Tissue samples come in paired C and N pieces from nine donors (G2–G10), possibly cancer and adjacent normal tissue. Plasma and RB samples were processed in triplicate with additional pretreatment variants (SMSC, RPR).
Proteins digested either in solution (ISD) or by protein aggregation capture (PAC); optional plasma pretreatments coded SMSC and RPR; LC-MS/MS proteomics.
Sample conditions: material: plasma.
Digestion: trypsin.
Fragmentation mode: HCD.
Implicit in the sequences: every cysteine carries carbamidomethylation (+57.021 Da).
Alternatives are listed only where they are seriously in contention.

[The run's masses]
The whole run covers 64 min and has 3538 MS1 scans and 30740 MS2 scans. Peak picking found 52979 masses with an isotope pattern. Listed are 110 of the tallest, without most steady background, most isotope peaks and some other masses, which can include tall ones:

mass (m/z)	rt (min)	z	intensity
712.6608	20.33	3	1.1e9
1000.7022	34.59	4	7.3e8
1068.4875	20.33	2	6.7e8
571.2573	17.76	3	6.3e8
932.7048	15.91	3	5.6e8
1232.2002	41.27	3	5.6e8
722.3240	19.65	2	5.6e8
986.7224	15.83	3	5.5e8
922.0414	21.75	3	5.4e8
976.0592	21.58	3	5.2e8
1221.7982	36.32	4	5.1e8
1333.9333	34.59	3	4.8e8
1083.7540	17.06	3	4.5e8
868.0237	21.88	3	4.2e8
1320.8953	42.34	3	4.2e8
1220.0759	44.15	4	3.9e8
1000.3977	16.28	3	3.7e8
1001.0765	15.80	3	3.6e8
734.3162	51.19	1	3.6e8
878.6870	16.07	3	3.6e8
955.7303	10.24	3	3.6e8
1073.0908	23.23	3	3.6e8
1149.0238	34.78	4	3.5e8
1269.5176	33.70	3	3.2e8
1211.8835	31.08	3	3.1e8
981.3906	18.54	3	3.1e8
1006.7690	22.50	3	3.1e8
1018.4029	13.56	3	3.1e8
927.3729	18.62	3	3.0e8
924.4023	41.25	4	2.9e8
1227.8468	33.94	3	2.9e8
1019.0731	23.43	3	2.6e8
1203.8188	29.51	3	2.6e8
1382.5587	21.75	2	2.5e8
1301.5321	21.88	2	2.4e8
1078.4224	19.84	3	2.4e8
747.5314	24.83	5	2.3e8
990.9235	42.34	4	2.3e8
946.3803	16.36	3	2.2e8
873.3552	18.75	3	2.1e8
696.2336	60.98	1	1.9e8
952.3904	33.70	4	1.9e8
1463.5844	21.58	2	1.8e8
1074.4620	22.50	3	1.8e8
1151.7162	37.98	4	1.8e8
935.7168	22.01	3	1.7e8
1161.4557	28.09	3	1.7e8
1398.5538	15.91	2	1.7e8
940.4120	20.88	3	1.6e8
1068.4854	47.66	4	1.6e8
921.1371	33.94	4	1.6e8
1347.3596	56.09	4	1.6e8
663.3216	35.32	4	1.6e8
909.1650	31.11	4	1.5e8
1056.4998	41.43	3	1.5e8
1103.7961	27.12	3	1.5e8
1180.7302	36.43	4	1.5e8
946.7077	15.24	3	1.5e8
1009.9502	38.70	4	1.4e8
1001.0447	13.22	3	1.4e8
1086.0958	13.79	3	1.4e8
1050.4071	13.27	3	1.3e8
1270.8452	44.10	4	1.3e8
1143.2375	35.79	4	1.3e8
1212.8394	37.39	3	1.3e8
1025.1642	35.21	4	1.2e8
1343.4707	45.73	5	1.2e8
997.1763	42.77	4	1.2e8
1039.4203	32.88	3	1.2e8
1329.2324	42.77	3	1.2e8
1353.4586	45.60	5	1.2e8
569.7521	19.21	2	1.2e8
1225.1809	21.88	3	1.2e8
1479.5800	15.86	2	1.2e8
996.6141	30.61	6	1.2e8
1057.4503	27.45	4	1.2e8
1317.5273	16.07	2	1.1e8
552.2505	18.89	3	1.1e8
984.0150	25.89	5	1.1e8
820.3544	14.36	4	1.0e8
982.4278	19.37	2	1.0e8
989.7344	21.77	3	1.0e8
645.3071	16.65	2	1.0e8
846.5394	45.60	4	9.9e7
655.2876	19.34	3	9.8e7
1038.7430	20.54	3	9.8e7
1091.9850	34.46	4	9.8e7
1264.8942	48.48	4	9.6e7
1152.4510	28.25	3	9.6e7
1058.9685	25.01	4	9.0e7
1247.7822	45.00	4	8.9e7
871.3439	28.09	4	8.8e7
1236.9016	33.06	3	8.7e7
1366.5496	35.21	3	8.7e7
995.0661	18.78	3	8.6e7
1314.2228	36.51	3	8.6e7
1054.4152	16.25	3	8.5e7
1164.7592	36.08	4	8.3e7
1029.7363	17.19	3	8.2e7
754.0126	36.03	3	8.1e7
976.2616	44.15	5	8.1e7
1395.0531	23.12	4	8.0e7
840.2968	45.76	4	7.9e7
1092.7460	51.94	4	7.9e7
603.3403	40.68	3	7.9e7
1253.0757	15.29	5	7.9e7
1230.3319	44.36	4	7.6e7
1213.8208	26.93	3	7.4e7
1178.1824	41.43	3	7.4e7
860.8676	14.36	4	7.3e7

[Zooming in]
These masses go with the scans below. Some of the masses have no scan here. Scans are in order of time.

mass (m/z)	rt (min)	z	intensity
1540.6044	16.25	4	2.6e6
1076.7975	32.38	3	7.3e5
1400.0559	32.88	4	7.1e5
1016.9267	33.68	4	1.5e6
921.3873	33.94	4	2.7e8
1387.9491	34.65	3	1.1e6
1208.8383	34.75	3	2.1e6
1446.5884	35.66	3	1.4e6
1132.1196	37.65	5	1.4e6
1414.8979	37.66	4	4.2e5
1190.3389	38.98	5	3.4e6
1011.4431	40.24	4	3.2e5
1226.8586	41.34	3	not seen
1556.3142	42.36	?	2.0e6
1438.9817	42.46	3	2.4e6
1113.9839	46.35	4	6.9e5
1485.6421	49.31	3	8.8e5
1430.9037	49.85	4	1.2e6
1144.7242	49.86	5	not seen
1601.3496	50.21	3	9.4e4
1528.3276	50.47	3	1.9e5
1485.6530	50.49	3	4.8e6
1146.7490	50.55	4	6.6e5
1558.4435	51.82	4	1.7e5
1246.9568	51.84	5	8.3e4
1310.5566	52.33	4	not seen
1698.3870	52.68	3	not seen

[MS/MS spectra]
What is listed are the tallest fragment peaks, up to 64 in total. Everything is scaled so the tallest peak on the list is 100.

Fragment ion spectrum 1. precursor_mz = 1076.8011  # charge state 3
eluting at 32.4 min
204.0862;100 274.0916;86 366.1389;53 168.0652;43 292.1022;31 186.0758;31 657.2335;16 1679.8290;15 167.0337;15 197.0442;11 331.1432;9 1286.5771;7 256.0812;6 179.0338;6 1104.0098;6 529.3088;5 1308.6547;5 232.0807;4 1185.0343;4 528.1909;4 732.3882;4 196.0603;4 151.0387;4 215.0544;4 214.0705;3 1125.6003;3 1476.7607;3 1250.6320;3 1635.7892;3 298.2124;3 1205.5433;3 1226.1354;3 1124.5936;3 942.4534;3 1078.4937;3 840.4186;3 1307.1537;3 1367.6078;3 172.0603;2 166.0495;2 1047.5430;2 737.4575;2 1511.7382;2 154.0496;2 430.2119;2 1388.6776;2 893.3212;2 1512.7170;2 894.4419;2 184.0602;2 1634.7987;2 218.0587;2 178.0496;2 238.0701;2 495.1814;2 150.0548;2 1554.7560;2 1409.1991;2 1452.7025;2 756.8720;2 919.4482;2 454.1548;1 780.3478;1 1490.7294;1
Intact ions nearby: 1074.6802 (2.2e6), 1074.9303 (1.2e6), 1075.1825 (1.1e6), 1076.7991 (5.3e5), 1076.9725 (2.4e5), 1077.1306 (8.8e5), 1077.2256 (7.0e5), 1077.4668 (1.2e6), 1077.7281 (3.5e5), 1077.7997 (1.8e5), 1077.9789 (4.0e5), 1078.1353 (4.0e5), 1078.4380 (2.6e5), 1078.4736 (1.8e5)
Peak identities: 1047.5430 = y9, 218.0587 = b2, 331.1432 = b3, 430.2119 = b4, 168.0652 = HexNAc-2H2O, 186.0758 = HexNAc-H2O, 204.0862 = HexNAc, 274.0916 = NeuAc-H2O, 292.1022 = NeuAc, 366.1389 = HexHexNAc, 528.1909 = Hex2HexNAc, 657.2335 = HexHexNAcNeuAc, 840.4186 = Y1 2+, 1104.0098 = Y4 2+, 1185.0343 = Y5 2+, 1476.7607 = Y0, 1679.8290 = Y1
Top hit: CGLVPVLAENYN[+1751.6242]K 90%

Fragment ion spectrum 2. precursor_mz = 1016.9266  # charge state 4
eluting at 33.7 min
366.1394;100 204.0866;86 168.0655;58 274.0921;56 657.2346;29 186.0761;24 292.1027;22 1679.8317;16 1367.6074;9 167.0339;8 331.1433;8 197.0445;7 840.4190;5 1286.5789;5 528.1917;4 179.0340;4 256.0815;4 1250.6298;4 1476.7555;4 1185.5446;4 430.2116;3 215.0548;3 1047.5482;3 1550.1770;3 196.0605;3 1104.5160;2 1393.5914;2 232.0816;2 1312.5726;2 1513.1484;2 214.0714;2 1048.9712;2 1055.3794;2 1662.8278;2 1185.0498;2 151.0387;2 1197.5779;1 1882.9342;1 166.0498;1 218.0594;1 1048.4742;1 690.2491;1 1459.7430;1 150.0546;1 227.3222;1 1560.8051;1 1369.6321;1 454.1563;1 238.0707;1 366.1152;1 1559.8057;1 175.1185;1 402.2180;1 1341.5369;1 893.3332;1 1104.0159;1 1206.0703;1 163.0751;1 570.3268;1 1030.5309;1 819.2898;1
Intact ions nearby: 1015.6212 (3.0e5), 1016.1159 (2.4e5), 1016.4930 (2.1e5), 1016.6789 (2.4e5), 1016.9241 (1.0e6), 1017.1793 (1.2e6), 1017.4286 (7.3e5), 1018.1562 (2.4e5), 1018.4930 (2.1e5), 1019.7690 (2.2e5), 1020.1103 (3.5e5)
Peak identities: 1047.5482 = y9, 218.0594 = b2, 331.1433 = b3, 430.2116 = b4, 1030.5309 = y9-NH3, 402.2180 = a4, 168.0655 = HexNAc-2H2O, 186.0761 = HexNAc-H2O, 204.0866 = HexNAc, 366.1394 = HexHexNAc, 528.1917 = Hex2HexNAc, 840.4190 = Y1 2+, 1104.0159 = Y4 2+, 1185.0498 = Y5 2+, 1476.7555 = Y0, 1679.8317 = Y1, 1882.9342 = Y2, 1104.5160 = Y4 2+ 13C, 1185.5446 = Y5 2+ 13C
Top hit: CGLVPVLAENYNK plus an N-glycan near 2588 Da; its composition is open 90%

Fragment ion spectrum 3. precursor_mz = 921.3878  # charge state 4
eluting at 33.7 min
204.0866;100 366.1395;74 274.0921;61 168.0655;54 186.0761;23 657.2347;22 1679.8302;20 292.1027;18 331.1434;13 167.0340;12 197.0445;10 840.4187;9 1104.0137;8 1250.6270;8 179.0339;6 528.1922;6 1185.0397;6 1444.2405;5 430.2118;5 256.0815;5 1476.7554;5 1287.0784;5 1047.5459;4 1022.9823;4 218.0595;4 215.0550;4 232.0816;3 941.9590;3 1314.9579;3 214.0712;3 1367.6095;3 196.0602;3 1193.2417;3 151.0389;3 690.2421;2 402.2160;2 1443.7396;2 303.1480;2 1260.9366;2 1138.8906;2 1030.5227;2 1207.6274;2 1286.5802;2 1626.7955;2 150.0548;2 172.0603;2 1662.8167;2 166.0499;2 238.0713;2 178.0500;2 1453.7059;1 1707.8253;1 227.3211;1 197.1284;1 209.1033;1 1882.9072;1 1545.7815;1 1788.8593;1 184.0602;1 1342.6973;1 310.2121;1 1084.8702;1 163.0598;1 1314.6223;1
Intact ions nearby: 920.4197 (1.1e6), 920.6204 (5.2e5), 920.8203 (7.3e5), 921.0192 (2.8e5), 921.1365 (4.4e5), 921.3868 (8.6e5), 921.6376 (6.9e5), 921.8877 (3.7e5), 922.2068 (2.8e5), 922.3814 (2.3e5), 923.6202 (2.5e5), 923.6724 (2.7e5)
Peak identities: 1047.5459 = y9, 218.0595 = b2, 331.1434 = b3, 430.2118 = b4, 1030.5227 = y9-NH3, 303.1480 = a3, 402.2160 = a4, 168.0655 = HexNAc-2H2O, 186.0761 = HexNAc-H2O, 204.0866 = HexNAc, 274.0921 = NeuAc-H2O, 292.1027 = NeuAc, 366.1395 = HexHexNAc, 528.1922 = Hex2HexNAc, 657.2347 = HexHexNAcNeuAc, 840.4187 = Y1 2+, 941.9590 = Y2 2+, 1022.9823 = Y3 2+, 1104.0137 = Y4 2+, 1185.0397 = Y5 2+, 1476.7554 = Y0, 1679.8302 = Y1, 1882.9072 = Y2, 197.1284 = VP internal, 310.2121 = LVP internal
Top hit: CGLVPVLAENYN[+2204.7724]K via the M+1 peak 90%

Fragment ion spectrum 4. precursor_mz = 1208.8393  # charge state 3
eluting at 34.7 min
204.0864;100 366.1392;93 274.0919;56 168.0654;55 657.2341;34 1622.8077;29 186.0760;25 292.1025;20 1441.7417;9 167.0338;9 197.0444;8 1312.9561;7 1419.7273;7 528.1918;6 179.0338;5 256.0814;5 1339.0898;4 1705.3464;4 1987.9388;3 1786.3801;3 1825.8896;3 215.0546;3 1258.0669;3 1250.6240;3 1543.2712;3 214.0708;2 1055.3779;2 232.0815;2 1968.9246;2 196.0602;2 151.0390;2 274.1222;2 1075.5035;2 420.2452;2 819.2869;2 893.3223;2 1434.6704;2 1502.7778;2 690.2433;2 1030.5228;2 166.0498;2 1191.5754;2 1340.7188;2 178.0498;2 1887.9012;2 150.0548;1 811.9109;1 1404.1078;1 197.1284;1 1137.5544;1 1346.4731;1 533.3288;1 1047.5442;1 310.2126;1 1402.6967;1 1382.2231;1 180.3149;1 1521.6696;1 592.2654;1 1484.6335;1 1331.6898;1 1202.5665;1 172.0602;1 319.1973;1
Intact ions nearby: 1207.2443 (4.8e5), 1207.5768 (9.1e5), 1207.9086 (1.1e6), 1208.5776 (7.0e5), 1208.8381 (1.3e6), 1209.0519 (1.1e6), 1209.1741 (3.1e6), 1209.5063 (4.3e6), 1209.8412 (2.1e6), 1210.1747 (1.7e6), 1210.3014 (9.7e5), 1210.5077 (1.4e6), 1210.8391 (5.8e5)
Peak identities: no assignments
Top hit: unassigned

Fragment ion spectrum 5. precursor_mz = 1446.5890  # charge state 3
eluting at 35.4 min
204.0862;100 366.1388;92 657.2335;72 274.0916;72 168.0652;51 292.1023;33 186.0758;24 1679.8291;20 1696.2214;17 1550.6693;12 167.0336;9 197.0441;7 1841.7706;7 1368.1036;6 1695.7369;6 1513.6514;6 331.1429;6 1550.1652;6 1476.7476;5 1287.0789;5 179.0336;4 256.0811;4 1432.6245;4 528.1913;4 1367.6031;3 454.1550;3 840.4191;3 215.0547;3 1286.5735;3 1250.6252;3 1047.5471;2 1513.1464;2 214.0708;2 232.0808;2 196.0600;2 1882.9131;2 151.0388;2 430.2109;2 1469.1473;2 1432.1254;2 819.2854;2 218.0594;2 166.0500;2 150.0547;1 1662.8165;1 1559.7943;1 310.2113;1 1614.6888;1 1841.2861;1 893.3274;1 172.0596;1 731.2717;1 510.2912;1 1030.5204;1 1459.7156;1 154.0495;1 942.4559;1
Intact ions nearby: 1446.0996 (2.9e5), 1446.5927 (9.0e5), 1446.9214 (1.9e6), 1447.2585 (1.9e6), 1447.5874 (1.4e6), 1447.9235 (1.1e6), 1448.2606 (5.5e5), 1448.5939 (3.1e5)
Peak identities: 1047.5471 = y9, 218.0594 = b2, 331.1429 = b3, 430.2109 = b4, 1030.5204 = y9-NH3, 168.0652 = HexNAc-2H2O, 186.0758 = HexNAc-H2O, 204.0862 = HexNAc, 274.0916 = NeuAc-H2O, 292.1023 = NeuAc, 366.1388 = HexHexNAc, 528.1913 = Hex2HexNAc, 657.2335 = HexHexNAcNeuAc, 840.4191 = Y1 2+, 1476.7476 = Y0, 1679.8291 = Y1, 1882.9131 = Y2, 310.2113 = LVP internal, 510.2912 = PVLAE internal
Top hit: CGLVPVLAENYN[+2861.0001]K 90%

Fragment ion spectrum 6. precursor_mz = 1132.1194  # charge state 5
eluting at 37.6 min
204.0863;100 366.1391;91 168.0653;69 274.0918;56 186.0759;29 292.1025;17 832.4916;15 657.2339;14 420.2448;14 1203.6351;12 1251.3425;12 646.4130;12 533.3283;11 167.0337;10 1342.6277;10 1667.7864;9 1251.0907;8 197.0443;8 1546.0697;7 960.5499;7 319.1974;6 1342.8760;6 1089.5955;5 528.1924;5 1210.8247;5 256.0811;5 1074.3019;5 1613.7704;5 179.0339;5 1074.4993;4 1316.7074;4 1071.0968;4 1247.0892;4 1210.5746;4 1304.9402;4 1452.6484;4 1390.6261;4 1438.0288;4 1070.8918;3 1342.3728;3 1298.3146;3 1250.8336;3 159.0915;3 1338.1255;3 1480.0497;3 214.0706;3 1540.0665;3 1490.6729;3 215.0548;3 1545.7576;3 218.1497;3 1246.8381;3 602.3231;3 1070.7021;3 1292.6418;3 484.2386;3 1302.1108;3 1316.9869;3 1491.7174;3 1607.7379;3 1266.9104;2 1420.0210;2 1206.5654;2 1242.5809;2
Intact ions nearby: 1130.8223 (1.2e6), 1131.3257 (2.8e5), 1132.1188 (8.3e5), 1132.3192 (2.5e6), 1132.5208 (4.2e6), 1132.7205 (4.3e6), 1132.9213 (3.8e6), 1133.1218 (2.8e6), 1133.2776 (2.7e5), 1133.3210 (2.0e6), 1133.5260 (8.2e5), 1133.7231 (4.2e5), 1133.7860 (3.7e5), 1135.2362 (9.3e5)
Peak identities: no assignments
Top hit: no peptide assigned

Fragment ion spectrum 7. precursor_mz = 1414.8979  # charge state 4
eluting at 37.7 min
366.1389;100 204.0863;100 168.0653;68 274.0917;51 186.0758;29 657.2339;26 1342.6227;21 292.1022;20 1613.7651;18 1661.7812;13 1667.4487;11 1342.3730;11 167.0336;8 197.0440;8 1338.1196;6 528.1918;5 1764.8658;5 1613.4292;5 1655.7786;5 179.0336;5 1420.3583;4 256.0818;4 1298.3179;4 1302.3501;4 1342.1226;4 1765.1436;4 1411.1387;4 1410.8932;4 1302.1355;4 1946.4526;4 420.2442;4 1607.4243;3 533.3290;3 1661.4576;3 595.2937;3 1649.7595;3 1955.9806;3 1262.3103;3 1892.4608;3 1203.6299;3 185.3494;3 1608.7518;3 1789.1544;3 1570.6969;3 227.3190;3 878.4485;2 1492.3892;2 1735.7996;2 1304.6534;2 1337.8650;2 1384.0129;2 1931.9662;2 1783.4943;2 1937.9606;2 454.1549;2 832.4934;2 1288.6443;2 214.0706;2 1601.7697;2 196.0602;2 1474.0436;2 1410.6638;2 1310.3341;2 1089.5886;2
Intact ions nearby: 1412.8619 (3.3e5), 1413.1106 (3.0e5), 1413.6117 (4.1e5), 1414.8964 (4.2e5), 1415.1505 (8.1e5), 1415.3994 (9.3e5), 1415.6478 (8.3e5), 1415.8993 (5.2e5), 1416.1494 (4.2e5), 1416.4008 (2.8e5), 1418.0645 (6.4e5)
Peak identities: no assignments
Top hit: no reliable match

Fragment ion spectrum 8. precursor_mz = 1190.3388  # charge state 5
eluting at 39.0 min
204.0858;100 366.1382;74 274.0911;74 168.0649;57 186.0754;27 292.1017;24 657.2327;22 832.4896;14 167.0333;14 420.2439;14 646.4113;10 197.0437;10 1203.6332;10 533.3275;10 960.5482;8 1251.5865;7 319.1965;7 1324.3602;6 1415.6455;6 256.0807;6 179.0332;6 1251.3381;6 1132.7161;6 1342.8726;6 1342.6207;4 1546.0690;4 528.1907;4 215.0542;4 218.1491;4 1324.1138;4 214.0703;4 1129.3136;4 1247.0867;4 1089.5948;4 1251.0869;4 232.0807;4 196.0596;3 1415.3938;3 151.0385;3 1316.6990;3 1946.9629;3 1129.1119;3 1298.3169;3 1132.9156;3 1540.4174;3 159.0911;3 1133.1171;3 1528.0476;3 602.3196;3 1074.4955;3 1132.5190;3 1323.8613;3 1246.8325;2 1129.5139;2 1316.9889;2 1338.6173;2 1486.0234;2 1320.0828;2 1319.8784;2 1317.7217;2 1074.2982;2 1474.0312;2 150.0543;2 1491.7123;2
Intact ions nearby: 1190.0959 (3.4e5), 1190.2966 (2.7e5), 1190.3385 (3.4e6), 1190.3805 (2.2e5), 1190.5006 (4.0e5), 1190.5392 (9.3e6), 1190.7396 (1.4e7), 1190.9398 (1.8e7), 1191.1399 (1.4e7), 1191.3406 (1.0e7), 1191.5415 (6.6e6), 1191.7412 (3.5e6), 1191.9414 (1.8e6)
Peak identities: no assignments
Top hit: no confident match

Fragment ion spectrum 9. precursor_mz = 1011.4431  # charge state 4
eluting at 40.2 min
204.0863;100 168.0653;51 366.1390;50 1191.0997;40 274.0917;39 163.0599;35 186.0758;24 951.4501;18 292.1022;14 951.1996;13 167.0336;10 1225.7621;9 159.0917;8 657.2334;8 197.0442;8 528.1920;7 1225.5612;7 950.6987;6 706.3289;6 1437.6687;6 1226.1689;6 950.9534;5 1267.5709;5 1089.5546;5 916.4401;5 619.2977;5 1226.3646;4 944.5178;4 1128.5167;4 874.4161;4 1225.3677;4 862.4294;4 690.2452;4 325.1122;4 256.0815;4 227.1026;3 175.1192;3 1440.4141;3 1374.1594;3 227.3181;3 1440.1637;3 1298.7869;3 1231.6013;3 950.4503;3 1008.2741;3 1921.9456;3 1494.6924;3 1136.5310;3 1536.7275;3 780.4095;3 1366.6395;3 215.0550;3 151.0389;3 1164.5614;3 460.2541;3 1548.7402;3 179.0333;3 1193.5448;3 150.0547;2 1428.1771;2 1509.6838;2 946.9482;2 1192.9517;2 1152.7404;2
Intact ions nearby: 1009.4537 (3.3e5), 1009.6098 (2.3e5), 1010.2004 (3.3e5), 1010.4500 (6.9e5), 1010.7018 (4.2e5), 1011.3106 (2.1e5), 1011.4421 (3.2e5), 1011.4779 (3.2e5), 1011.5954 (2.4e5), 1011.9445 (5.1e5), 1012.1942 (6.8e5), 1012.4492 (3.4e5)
Peak identities: 175.1192 = y1, 619.2977 = y5, 706.3289 = y6, 460.2541 = b5, 944.5178 = b10, 168.0653 = HexNAc-2H2O, 186.0758 = HexNAc-H2O, 204.0863 = HexNAc, 366.1390 = HexHexNAc, 528.1920 = Hex2HexNAc, 1089.5546 = Y0 2+, 1191.0997 = Y1 2+
Top hit: AGAFLGLTNVAVMNLSGNCLR with an N-glycan of about 1865 Da, composition not settled 90%

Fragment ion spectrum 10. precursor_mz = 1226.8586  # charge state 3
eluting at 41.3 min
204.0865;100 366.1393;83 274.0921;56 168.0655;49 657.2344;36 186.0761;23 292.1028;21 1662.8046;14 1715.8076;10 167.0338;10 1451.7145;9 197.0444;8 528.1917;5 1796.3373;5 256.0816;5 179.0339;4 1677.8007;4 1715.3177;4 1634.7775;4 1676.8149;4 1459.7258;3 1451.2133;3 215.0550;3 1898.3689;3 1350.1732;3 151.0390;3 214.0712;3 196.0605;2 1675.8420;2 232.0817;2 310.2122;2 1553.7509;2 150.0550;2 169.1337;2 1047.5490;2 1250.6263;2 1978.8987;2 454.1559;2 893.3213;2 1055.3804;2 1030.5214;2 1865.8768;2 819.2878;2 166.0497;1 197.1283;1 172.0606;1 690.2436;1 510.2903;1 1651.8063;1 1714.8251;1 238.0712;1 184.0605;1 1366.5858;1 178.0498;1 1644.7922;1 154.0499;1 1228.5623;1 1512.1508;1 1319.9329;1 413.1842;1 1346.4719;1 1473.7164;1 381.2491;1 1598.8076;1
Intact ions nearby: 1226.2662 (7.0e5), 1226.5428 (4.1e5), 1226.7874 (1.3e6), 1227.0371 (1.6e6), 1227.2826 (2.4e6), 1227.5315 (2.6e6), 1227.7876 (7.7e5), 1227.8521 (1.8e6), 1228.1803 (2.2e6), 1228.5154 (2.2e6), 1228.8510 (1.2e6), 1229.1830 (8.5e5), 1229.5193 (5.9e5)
Peak identities: no assignments
Top hit: unknown

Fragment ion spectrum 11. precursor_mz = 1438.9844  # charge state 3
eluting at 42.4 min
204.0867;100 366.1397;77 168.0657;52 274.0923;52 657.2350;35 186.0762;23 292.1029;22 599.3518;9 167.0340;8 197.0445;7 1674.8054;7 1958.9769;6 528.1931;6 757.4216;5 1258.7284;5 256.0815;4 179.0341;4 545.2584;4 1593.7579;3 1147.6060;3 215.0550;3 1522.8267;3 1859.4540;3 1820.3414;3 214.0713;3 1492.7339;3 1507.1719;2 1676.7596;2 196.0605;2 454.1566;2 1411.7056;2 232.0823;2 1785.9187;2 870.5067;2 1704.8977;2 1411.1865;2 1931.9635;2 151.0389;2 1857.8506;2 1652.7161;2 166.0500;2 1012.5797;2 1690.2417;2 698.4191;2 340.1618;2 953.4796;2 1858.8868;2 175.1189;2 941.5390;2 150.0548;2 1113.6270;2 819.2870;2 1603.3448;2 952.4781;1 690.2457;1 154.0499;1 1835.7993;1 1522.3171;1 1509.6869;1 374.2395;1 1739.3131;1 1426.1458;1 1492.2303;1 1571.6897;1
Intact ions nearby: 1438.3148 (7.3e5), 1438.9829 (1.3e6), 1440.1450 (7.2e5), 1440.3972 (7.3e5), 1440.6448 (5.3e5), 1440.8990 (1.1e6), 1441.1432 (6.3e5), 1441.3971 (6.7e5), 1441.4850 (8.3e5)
Peak identities: 175.1189 = y1, 757.4216 = y7, 870.5067 = y8, 941.5390 = y9, 1012.5797 = y10, 1113.6270 = y11, 1785.9187 = b19-H2O, 168.0657 = HexNAc-2H2O, 186.0762 = HexNAc-H2O, 204.0867 = HexNAc, 366.1397 = HexHexNAc, 528.1931 = Hex2HexNAc, 1147.6060 = Y1 2+, 1411.1865 = Y4 2+, 1492.2303 = Y5 2+, 1492.7339 = Y5 2+ 13C
Top hit: GFGVAIVGNYTAALPTEAALR plus an N-glycan near 2223 Da; its composition is open, taking the precursor as the M+1 isotope peak 90%

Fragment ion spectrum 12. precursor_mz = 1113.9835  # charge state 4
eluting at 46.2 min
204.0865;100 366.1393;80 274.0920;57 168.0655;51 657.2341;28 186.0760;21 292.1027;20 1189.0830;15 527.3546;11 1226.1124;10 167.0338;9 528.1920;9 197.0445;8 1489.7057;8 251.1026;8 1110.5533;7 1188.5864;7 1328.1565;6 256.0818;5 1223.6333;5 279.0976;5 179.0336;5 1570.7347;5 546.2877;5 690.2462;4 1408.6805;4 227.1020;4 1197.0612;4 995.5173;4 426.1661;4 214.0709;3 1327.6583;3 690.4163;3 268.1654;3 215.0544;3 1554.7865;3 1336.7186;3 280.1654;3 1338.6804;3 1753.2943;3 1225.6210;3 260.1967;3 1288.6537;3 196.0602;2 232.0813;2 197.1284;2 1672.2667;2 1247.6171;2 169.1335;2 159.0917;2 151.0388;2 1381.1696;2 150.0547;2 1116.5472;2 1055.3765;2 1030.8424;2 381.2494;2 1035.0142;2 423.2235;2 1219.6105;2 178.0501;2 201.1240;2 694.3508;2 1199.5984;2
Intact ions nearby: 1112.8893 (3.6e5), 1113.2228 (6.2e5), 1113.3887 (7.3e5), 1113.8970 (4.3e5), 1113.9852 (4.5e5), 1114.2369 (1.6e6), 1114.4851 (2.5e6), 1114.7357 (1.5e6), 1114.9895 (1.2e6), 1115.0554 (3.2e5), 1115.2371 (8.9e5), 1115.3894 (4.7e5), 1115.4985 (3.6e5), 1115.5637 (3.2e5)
Peak identities: 260.1967 = y2, 527.3546 = y5, 690.4163 = y6, 995.5173 = y9, 1110.5533 = y10, 1223.6333 = y11, 1336.7186 = y12, 1554.7865 = y14, 694.3508 = b6, 168.0655 = HexNAc-2H2O, 186.0760 = HexNAc-H2O, 204.0865 = HexNAc, 274.0920 = NeuAc-H2O, 292.1027 = NeuAc, 366.1393 = HexHexNAc, 528.1920 = Hex2HexNAc, 657.2341 = HexHexNAcNeuAc, 1226.1124 = Y1 2+, 1327.6583 = Y2 2+, 1408.6805 = Y3 2+, 1489.7057 = Y4 2+, 1570.7347 = Y5 2+, 268.1654 = PGI internal, 381.2494 = PGII internal, 1328.1565 = Y2 2+ 13C
Top hit: AFITN[+2204.7724]FSMIIDGM[+15.9949]TYPGIIK 90%

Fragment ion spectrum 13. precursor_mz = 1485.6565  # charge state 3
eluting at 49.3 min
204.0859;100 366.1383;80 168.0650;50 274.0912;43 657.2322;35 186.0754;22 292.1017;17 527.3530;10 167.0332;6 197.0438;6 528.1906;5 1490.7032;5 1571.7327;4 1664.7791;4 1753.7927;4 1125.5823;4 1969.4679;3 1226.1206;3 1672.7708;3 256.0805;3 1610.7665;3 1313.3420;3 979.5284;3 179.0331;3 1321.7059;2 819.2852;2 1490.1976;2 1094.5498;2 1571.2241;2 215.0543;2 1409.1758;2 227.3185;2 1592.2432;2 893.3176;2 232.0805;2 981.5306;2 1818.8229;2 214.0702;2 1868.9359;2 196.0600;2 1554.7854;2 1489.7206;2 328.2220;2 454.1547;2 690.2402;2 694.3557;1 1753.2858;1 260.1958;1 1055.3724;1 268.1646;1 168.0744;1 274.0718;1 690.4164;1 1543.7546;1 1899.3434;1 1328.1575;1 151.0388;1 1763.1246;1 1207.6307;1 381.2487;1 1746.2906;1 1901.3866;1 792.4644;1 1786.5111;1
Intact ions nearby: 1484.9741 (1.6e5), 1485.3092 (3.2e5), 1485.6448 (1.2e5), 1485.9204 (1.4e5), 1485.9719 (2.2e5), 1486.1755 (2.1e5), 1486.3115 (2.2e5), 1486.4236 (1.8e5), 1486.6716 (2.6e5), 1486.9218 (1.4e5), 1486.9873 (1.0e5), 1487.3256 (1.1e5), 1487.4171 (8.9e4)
Peak identities: no assignments
Top hit: none found

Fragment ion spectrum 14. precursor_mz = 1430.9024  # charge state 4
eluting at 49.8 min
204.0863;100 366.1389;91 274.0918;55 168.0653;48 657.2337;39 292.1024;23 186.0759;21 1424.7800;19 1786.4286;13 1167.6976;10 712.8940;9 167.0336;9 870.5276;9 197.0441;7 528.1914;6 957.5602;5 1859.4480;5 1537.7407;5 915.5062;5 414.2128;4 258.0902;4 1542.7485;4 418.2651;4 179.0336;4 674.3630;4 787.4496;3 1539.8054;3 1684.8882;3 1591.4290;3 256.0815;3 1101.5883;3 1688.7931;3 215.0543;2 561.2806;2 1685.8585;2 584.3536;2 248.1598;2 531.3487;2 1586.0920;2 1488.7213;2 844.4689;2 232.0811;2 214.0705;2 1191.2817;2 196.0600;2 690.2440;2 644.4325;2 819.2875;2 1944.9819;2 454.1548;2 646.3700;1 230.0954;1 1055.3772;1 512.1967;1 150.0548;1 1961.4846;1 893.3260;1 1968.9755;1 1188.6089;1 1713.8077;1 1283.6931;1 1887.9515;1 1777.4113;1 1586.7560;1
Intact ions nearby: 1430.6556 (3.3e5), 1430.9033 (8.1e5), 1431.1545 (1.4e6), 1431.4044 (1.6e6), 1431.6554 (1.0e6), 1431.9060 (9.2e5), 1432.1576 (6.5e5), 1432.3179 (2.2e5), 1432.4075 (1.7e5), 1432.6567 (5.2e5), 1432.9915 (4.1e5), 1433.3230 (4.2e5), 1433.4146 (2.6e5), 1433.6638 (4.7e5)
Peak identities: 248.1598 = y2, 418.2651 = y4, 531.3487 = y5, 644.4325 = y6, 870.5276 = y8, 957.5602 = y9, 1167.6976 = y11, 584.3536 = y11 2+, 1424.7800 = y13, 712.8940 = y13 2+, 1539.8054 = y14, 414.2128 = b3, 561.2806 = b4, 674.3630 = b5, 787.4496 = b6, 844.4689 = b7, 915.5062 = b8, 1101.5883 = b9, 1188.6089 = b10, 1944.9819 = b17, 1283.6931 = b11-H2O, 646.3700 = a5, 168.0653 = HexNAc-2H2O, 186.0759 = HexNAc-H2O, 204.0863 = HexNAc, 274.0918 = NeuAc-H2O, 292.1024 = NeuAc, 366.1389 = HexHexNAc, 512.1967 = HexHexNAcFuc, 528.1914 = Hex2HexNAc, 657.2337 = HexHexNAcNeuAc, 1191.2817 = Y1 3+, 1684.8882 = Y0 2+, 1786.4286 = Y1 2+, 1859.4480 = Y1+Fuc 2+, 1887.9515 = Y2 2+, 1968.9755 = Y3 2+, 230.0954 = PC-CO internal, 258.0902 = PC internal
Top hit: LYHFLLGAWSLN[+2350.8304]ATELDPCPLSPELLGLTK via the M+1 peak 90%

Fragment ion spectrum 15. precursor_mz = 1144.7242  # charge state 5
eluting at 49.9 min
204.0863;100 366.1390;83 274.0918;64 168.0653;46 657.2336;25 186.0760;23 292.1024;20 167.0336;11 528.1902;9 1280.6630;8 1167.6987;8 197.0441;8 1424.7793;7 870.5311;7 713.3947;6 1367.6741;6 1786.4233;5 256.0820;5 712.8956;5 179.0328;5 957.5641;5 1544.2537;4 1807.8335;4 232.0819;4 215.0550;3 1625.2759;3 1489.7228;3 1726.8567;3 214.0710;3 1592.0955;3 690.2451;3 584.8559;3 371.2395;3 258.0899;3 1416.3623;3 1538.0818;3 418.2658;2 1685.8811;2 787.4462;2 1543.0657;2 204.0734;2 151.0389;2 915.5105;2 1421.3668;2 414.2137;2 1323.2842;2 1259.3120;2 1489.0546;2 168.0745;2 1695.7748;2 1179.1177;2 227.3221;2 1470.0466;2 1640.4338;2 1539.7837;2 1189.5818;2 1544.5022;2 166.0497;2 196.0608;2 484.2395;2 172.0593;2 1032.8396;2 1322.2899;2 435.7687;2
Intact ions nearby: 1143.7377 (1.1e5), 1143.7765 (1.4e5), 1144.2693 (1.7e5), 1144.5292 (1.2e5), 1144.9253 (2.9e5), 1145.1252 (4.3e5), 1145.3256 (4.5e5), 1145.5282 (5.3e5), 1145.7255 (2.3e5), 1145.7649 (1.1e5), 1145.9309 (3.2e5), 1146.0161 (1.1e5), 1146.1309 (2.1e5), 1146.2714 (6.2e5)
Peak identities: no assignments
Top hit: not identified

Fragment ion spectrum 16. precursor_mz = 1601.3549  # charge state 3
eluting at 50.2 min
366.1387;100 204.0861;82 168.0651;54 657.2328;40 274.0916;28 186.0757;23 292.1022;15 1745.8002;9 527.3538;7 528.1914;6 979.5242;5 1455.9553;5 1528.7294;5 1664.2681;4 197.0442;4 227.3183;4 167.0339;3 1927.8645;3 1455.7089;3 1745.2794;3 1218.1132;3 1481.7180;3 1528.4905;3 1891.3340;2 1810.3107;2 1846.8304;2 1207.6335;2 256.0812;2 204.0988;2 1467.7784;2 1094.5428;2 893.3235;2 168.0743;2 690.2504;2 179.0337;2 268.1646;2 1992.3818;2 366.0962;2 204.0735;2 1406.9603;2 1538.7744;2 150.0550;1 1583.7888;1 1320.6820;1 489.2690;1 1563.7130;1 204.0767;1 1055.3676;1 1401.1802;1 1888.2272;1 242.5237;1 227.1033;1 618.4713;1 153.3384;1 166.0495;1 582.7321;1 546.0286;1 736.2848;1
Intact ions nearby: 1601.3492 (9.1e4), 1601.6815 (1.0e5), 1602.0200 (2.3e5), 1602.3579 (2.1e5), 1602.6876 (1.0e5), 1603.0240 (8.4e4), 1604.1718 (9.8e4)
Peak identities: 527.3538 = y5, 979.5242 = y9, 1094.5428 = y10, 1207.6335 = y11, 1538.7744 = y14, 168.0651 = HexNAc-2H2O, 186.0757 = HexNAc-H2O, 204.0861 = HexNAc, 274.0916 = NeuAc-H2O, 292.1022 = NeuAc, 366.1387 = HexHexNAc, 528.1914 = Hex2HexNAc, 657.2328 = HexHexNAcNeuAc, 1218.1132 = Y1 2+, 1481.7180 = Y4 2+, 268.1646 = PGI internal
Top hit: AFITN[+2569.9046]FSMIIDGMTYPGIIK 90%

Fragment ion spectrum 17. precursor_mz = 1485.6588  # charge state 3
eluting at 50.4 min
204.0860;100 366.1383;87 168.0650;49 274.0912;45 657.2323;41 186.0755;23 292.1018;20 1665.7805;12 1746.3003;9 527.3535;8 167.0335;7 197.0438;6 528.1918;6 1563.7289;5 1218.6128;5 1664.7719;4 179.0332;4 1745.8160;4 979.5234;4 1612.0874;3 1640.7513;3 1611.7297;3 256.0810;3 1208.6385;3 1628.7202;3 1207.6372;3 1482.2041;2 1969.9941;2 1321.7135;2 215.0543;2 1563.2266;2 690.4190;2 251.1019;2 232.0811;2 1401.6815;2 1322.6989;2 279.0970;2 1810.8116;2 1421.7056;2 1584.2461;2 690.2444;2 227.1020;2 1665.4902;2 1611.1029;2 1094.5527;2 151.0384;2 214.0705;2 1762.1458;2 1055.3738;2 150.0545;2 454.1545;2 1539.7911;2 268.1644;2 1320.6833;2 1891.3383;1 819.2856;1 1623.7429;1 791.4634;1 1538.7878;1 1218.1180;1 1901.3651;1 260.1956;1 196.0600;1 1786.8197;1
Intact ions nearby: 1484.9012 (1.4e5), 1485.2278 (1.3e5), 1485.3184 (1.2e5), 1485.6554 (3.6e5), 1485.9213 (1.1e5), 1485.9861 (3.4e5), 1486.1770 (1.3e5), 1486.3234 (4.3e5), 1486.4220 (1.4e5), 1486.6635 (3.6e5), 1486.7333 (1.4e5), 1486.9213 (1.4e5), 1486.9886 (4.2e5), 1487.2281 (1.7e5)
Peak identities: no assignments
Top hit: no peptide assigned

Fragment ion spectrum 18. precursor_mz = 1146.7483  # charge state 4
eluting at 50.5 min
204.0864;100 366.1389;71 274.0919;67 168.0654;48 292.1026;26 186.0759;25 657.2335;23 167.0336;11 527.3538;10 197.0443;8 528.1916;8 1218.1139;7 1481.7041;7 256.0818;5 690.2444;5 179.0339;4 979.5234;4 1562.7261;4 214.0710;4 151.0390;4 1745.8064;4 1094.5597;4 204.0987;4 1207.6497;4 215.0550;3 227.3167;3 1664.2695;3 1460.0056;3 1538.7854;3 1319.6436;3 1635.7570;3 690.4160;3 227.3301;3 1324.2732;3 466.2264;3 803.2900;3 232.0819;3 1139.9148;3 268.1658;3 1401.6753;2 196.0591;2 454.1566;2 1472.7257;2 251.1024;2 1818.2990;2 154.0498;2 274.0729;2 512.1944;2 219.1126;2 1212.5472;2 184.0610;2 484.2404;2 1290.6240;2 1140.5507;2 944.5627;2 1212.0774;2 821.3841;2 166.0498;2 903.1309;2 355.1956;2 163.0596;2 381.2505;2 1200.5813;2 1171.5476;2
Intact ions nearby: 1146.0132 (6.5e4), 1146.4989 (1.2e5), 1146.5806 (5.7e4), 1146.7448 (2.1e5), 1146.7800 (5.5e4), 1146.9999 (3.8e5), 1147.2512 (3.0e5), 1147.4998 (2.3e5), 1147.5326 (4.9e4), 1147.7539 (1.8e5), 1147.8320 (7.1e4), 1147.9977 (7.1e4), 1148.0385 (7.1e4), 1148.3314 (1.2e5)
Peak identities: 527.3538 = y5, 690.4160 = y6, 979.5234 = y9, 1094.5597 = y10, 1207.6497 = y11, 1538.7854 = y14, 219.1126 = b2, 168.0654 = HexNAc-2H2O, 186.0759 = HexNAc-H2O, 204.0864 = HexNAc, 274.0919 = NeuAc-H2O, 292.1026 = NeuAc, 366.1389 = HexHexNAc, 512.1944 = HexHexNAcFuc, 528.1916 = Hex2HexNAc, 657.2335 = HexHexNAcNeuAc, 1218.1139 = Y1 2+, 1319.6436 = Y2 2+, 1481.7041 = Y4 2+, 1562.7261 = Y5 2+, 268.1658 = PGI internal, 381.2505 = PGII internal
Top hit: AFITN[+2350.8304]FSMIIDGMTYPGIIK via the M+1 peak 90%

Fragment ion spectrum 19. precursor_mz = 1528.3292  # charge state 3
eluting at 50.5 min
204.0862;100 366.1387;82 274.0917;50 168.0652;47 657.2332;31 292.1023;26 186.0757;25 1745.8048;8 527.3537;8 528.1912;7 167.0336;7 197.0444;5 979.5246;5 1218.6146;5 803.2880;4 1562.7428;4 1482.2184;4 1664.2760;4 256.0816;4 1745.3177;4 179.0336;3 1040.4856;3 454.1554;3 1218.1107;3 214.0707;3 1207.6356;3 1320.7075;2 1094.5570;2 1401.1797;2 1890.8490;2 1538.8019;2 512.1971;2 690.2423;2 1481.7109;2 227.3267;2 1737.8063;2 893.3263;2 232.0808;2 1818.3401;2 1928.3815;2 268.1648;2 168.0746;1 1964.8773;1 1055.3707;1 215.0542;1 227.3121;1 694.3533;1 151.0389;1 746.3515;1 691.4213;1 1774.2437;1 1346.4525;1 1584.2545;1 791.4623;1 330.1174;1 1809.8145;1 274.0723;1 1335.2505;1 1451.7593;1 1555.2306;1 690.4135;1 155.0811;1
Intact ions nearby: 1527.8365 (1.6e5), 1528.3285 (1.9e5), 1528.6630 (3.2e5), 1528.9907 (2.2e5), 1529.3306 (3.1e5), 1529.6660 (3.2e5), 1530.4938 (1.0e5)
Peak identities: 527.3537 = y5, 690.4135 = y6, 791.4623 = y7, 979.5246 = y9, 1094.5570 = y10, 1207.6356 = y11, 1320.7075 = y12, 1451.7593 = y13, 1538.8019 = y14, 694.3533 = b6, 168.0652 = HexNAc-2H2O, 186.0757 = HexNAc-H2O, 204.0862 = HexNAc, 274.0917 = NeuAc-H2O, 292.1023 = NeuAc, 366.1387 = HexHexNAc, 512.1971 = HexHexNAcFuc, 528.1912 = Hex2HexNAc, 657.2332 = HexHexNAcNeuAc, 1218.1107 = Y1 2+, 1481.7109 = Y4 2+, 1562.7428 = Y5 2+, 155.0811 = PG internal, 268.1648 = PGI internal, 1218.6146 = Y1 2+ 13C, 1482.2184 = Y4 2+ 13C
Top hit: AFITN[+2350.8304]FSMIIDGMTYPGIIK 90%

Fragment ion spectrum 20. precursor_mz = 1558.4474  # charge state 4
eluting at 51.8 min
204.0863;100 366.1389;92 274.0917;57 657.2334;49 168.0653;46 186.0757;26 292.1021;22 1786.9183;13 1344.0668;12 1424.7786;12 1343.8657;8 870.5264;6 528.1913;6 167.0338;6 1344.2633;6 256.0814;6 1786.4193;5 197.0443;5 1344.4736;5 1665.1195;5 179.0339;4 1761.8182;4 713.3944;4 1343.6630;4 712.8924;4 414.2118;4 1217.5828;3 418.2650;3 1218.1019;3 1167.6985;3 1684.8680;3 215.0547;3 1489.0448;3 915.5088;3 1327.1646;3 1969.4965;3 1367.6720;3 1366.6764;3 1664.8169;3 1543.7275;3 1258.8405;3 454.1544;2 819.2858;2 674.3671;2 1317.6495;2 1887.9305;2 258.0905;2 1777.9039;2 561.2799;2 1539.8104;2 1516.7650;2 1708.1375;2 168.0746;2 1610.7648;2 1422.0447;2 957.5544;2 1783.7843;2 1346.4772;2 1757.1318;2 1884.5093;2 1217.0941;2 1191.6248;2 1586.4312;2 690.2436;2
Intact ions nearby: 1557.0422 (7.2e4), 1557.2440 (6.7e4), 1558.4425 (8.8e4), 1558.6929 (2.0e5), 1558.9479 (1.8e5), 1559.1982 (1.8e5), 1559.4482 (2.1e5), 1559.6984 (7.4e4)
Peak identities: 418.2650 = y4, 870.5264 = y8, 957.5544 = y9, 1167.6985 = y11, 1424.7786 = y13, 712.8924 = y13 2+, 1539.8104 = y14, 414.2118 = b3, 561.2799 = b4, 674.3671 = b5, 915.5088 = b8, 168.0653 = HexNAc-2H2O, 186.0757 = HexNAc-H2O, 204.0863 = HexNAc, 274.0917 = NeuAc-H2O, 292.1021 = NeuAc, 366.1389 = HexHexNAc, 528.1913 = Hex2HexNAc, 657.2334 = HexHexNAcNeuAc, 1684.8680 = Y0 2+, 1786.4193 = Y1 2+, 258.0905 = PC internal, 713.3944 = y13 2+ 13C, 1786.9183 = Y1 2+ 13C
Top hit: LYHFLLGAWSLN[+2861.0001]ATELDPCPLSPELLGLTK via the M+1 peak 90%

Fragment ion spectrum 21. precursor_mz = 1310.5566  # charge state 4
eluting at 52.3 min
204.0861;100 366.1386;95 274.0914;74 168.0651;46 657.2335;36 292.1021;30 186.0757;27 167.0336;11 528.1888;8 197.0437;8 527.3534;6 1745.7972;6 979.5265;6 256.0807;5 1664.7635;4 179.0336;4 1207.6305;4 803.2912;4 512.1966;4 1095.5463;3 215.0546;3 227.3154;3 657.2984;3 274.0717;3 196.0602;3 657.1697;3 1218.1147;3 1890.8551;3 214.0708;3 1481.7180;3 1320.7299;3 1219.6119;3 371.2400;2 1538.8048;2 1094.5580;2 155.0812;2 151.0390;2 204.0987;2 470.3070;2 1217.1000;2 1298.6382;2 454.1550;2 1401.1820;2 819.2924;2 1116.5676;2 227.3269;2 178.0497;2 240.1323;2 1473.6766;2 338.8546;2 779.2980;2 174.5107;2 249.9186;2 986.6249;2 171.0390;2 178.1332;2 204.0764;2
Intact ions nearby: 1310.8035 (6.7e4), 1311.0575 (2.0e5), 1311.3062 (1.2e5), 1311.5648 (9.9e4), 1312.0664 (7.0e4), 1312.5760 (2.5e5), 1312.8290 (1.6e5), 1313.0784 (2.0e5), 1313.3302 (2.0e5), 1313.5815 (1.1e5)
Peak identities: 527.3534 = y5, 979.5265 = y9, 1094.5580 = y10, 1207.6305 = y11, 1320.7299 = y12, 1538.8048 = y14, 168.0651 = HexNAc-2H2O, 186.0757 = HexNAc-H2O, 204.0861 = HexNAc, 274.0914 = NeuAc-H2O, 292.1021 = NeuAc, 366.1386 = HexHexNAc, 512.1966 = HexHexNAcFuc, 528.1888 = Hex2HexNAc, 657.2335 = HexHexNAcNeuAc, 1116.5676 = Y0 2+, 1218.1147 = Y1 2+, 1481.7180 = Y4 2+, 155.0812 = PG internal
Top hit: AFITN[+3007.0580]FSMIIDGMTYPGIIK 90%

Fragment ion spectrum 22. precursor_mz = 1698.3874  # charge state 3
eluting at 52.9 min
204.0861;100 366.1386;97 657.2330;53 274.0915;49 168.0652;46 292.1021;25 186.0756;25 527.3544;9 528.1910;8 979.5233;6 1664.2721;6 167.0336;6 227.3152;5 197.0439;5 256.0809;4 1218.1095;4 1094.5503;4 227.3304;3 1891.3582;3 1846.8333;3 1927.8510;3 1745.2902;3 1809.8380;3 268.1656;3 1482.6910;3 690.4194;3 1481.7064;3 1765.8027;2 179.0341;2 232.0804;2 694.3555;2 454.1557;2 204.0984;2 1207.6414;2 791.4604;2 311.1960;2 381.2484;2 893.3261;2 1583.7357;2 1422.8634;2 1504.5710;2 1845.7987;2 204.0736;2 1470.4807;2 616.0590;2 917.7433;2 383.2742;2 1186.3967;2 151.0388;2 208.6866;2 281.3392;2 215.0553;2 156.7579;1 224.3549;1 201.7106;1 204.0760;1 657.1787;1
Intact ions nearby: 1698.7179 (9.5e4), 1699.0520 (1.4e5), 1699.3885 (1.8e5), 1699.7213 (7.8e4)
Peak identities: 527.3544 = y5, 690.4194 = y6, 791.4604 = y7, 979.5233 = y9, 1094.5503 = y10, 1207.6414 = y11, 694.3555 = b6, 168.0652 = HexNAc-2H2O, 186.0756 = HexNAc-H2O, 204.0861 = HexNAc, 274.0915 = NeuAc-H2O, 292.1021 = NeuAc, 366.1386 = HexHexNAc, 528.1910 = Hex2HexNAc, 657.2330 = HexHexNAcNeuAc, 1218.1095 = Y1 2+, 1481.7064 = Y4 2+, 268.1656 = PGI internal, 381.2484 = PGII internal
Top hit: AFITN[+2861.0001]FSMIIDGMTYPGIIK 90%

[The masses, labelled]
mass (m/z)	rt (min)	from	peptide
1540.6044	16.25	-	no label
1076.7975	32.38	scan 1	CGLVPVLAENYN[+1751.6242]K
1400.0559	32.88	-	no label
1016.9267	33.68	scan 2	CGLVPVLAENYNK plus an N-glycan near 2588 Da; its composition is open
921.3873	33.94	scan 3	CGLVPVLAENYN[+2204.7724]K via the M+1 peak
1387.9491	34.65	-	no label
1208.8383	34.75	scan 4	no label
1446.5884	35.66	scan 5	CGLVPVLAENYN[+2861.0001]K
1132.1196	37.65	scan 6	no label
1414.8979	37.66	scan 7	no label
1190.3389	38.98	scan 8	no label
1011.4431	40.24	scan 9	AGAFLGLTNVAVMNLSGNCLR plus an N-glycan near 1865 Da; its composition is open
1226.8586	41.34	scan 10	no label
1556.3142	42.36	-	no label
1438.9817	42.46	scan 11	GFGVAIVGNYTAALPTEAALR with an N-glycan of about 2223 Da, composition not settled, taking the precursor as the M+1 isotope peak
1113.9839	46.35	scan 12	AFITN[+2204.7724]FSMIIDGM[+15.9949]TYPGIIK
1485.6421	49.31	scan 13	no label
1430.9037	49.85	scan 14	LYHFLLGAWSLN[+2350.8304]ATELDPCPLSPELLGLTK via the M+1 peak
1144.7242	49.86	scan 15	no label
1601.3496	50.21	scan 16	AFITN[+2569.9046]FSMIIDGMTYPGIIK
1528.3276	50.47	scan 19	AFITN[+2350.8304]FSMIIDGMTYPGIIK
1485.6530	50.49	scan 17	no label
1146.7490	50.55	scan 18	AFITN[+2350.8304]FSMIIDGMTYPGIIK via the M+1 peak
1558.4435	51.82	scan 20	LYHFLLGAWSLN[+2861.0001]ATELDPCPLSPELLGLTK via the M+1 peak
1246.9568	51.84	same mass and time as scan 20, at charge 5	LYHFLLGAWSLN[+2861.0001]ATELDPCPLSPELLGLTK via the M+1 peak
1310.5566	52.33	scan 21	AFITN[+3007.0580]FSMIIDGMTYPGIIK
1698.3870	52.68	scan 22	AFITN[+2861.0001]FSMIIDGMTYPGIIK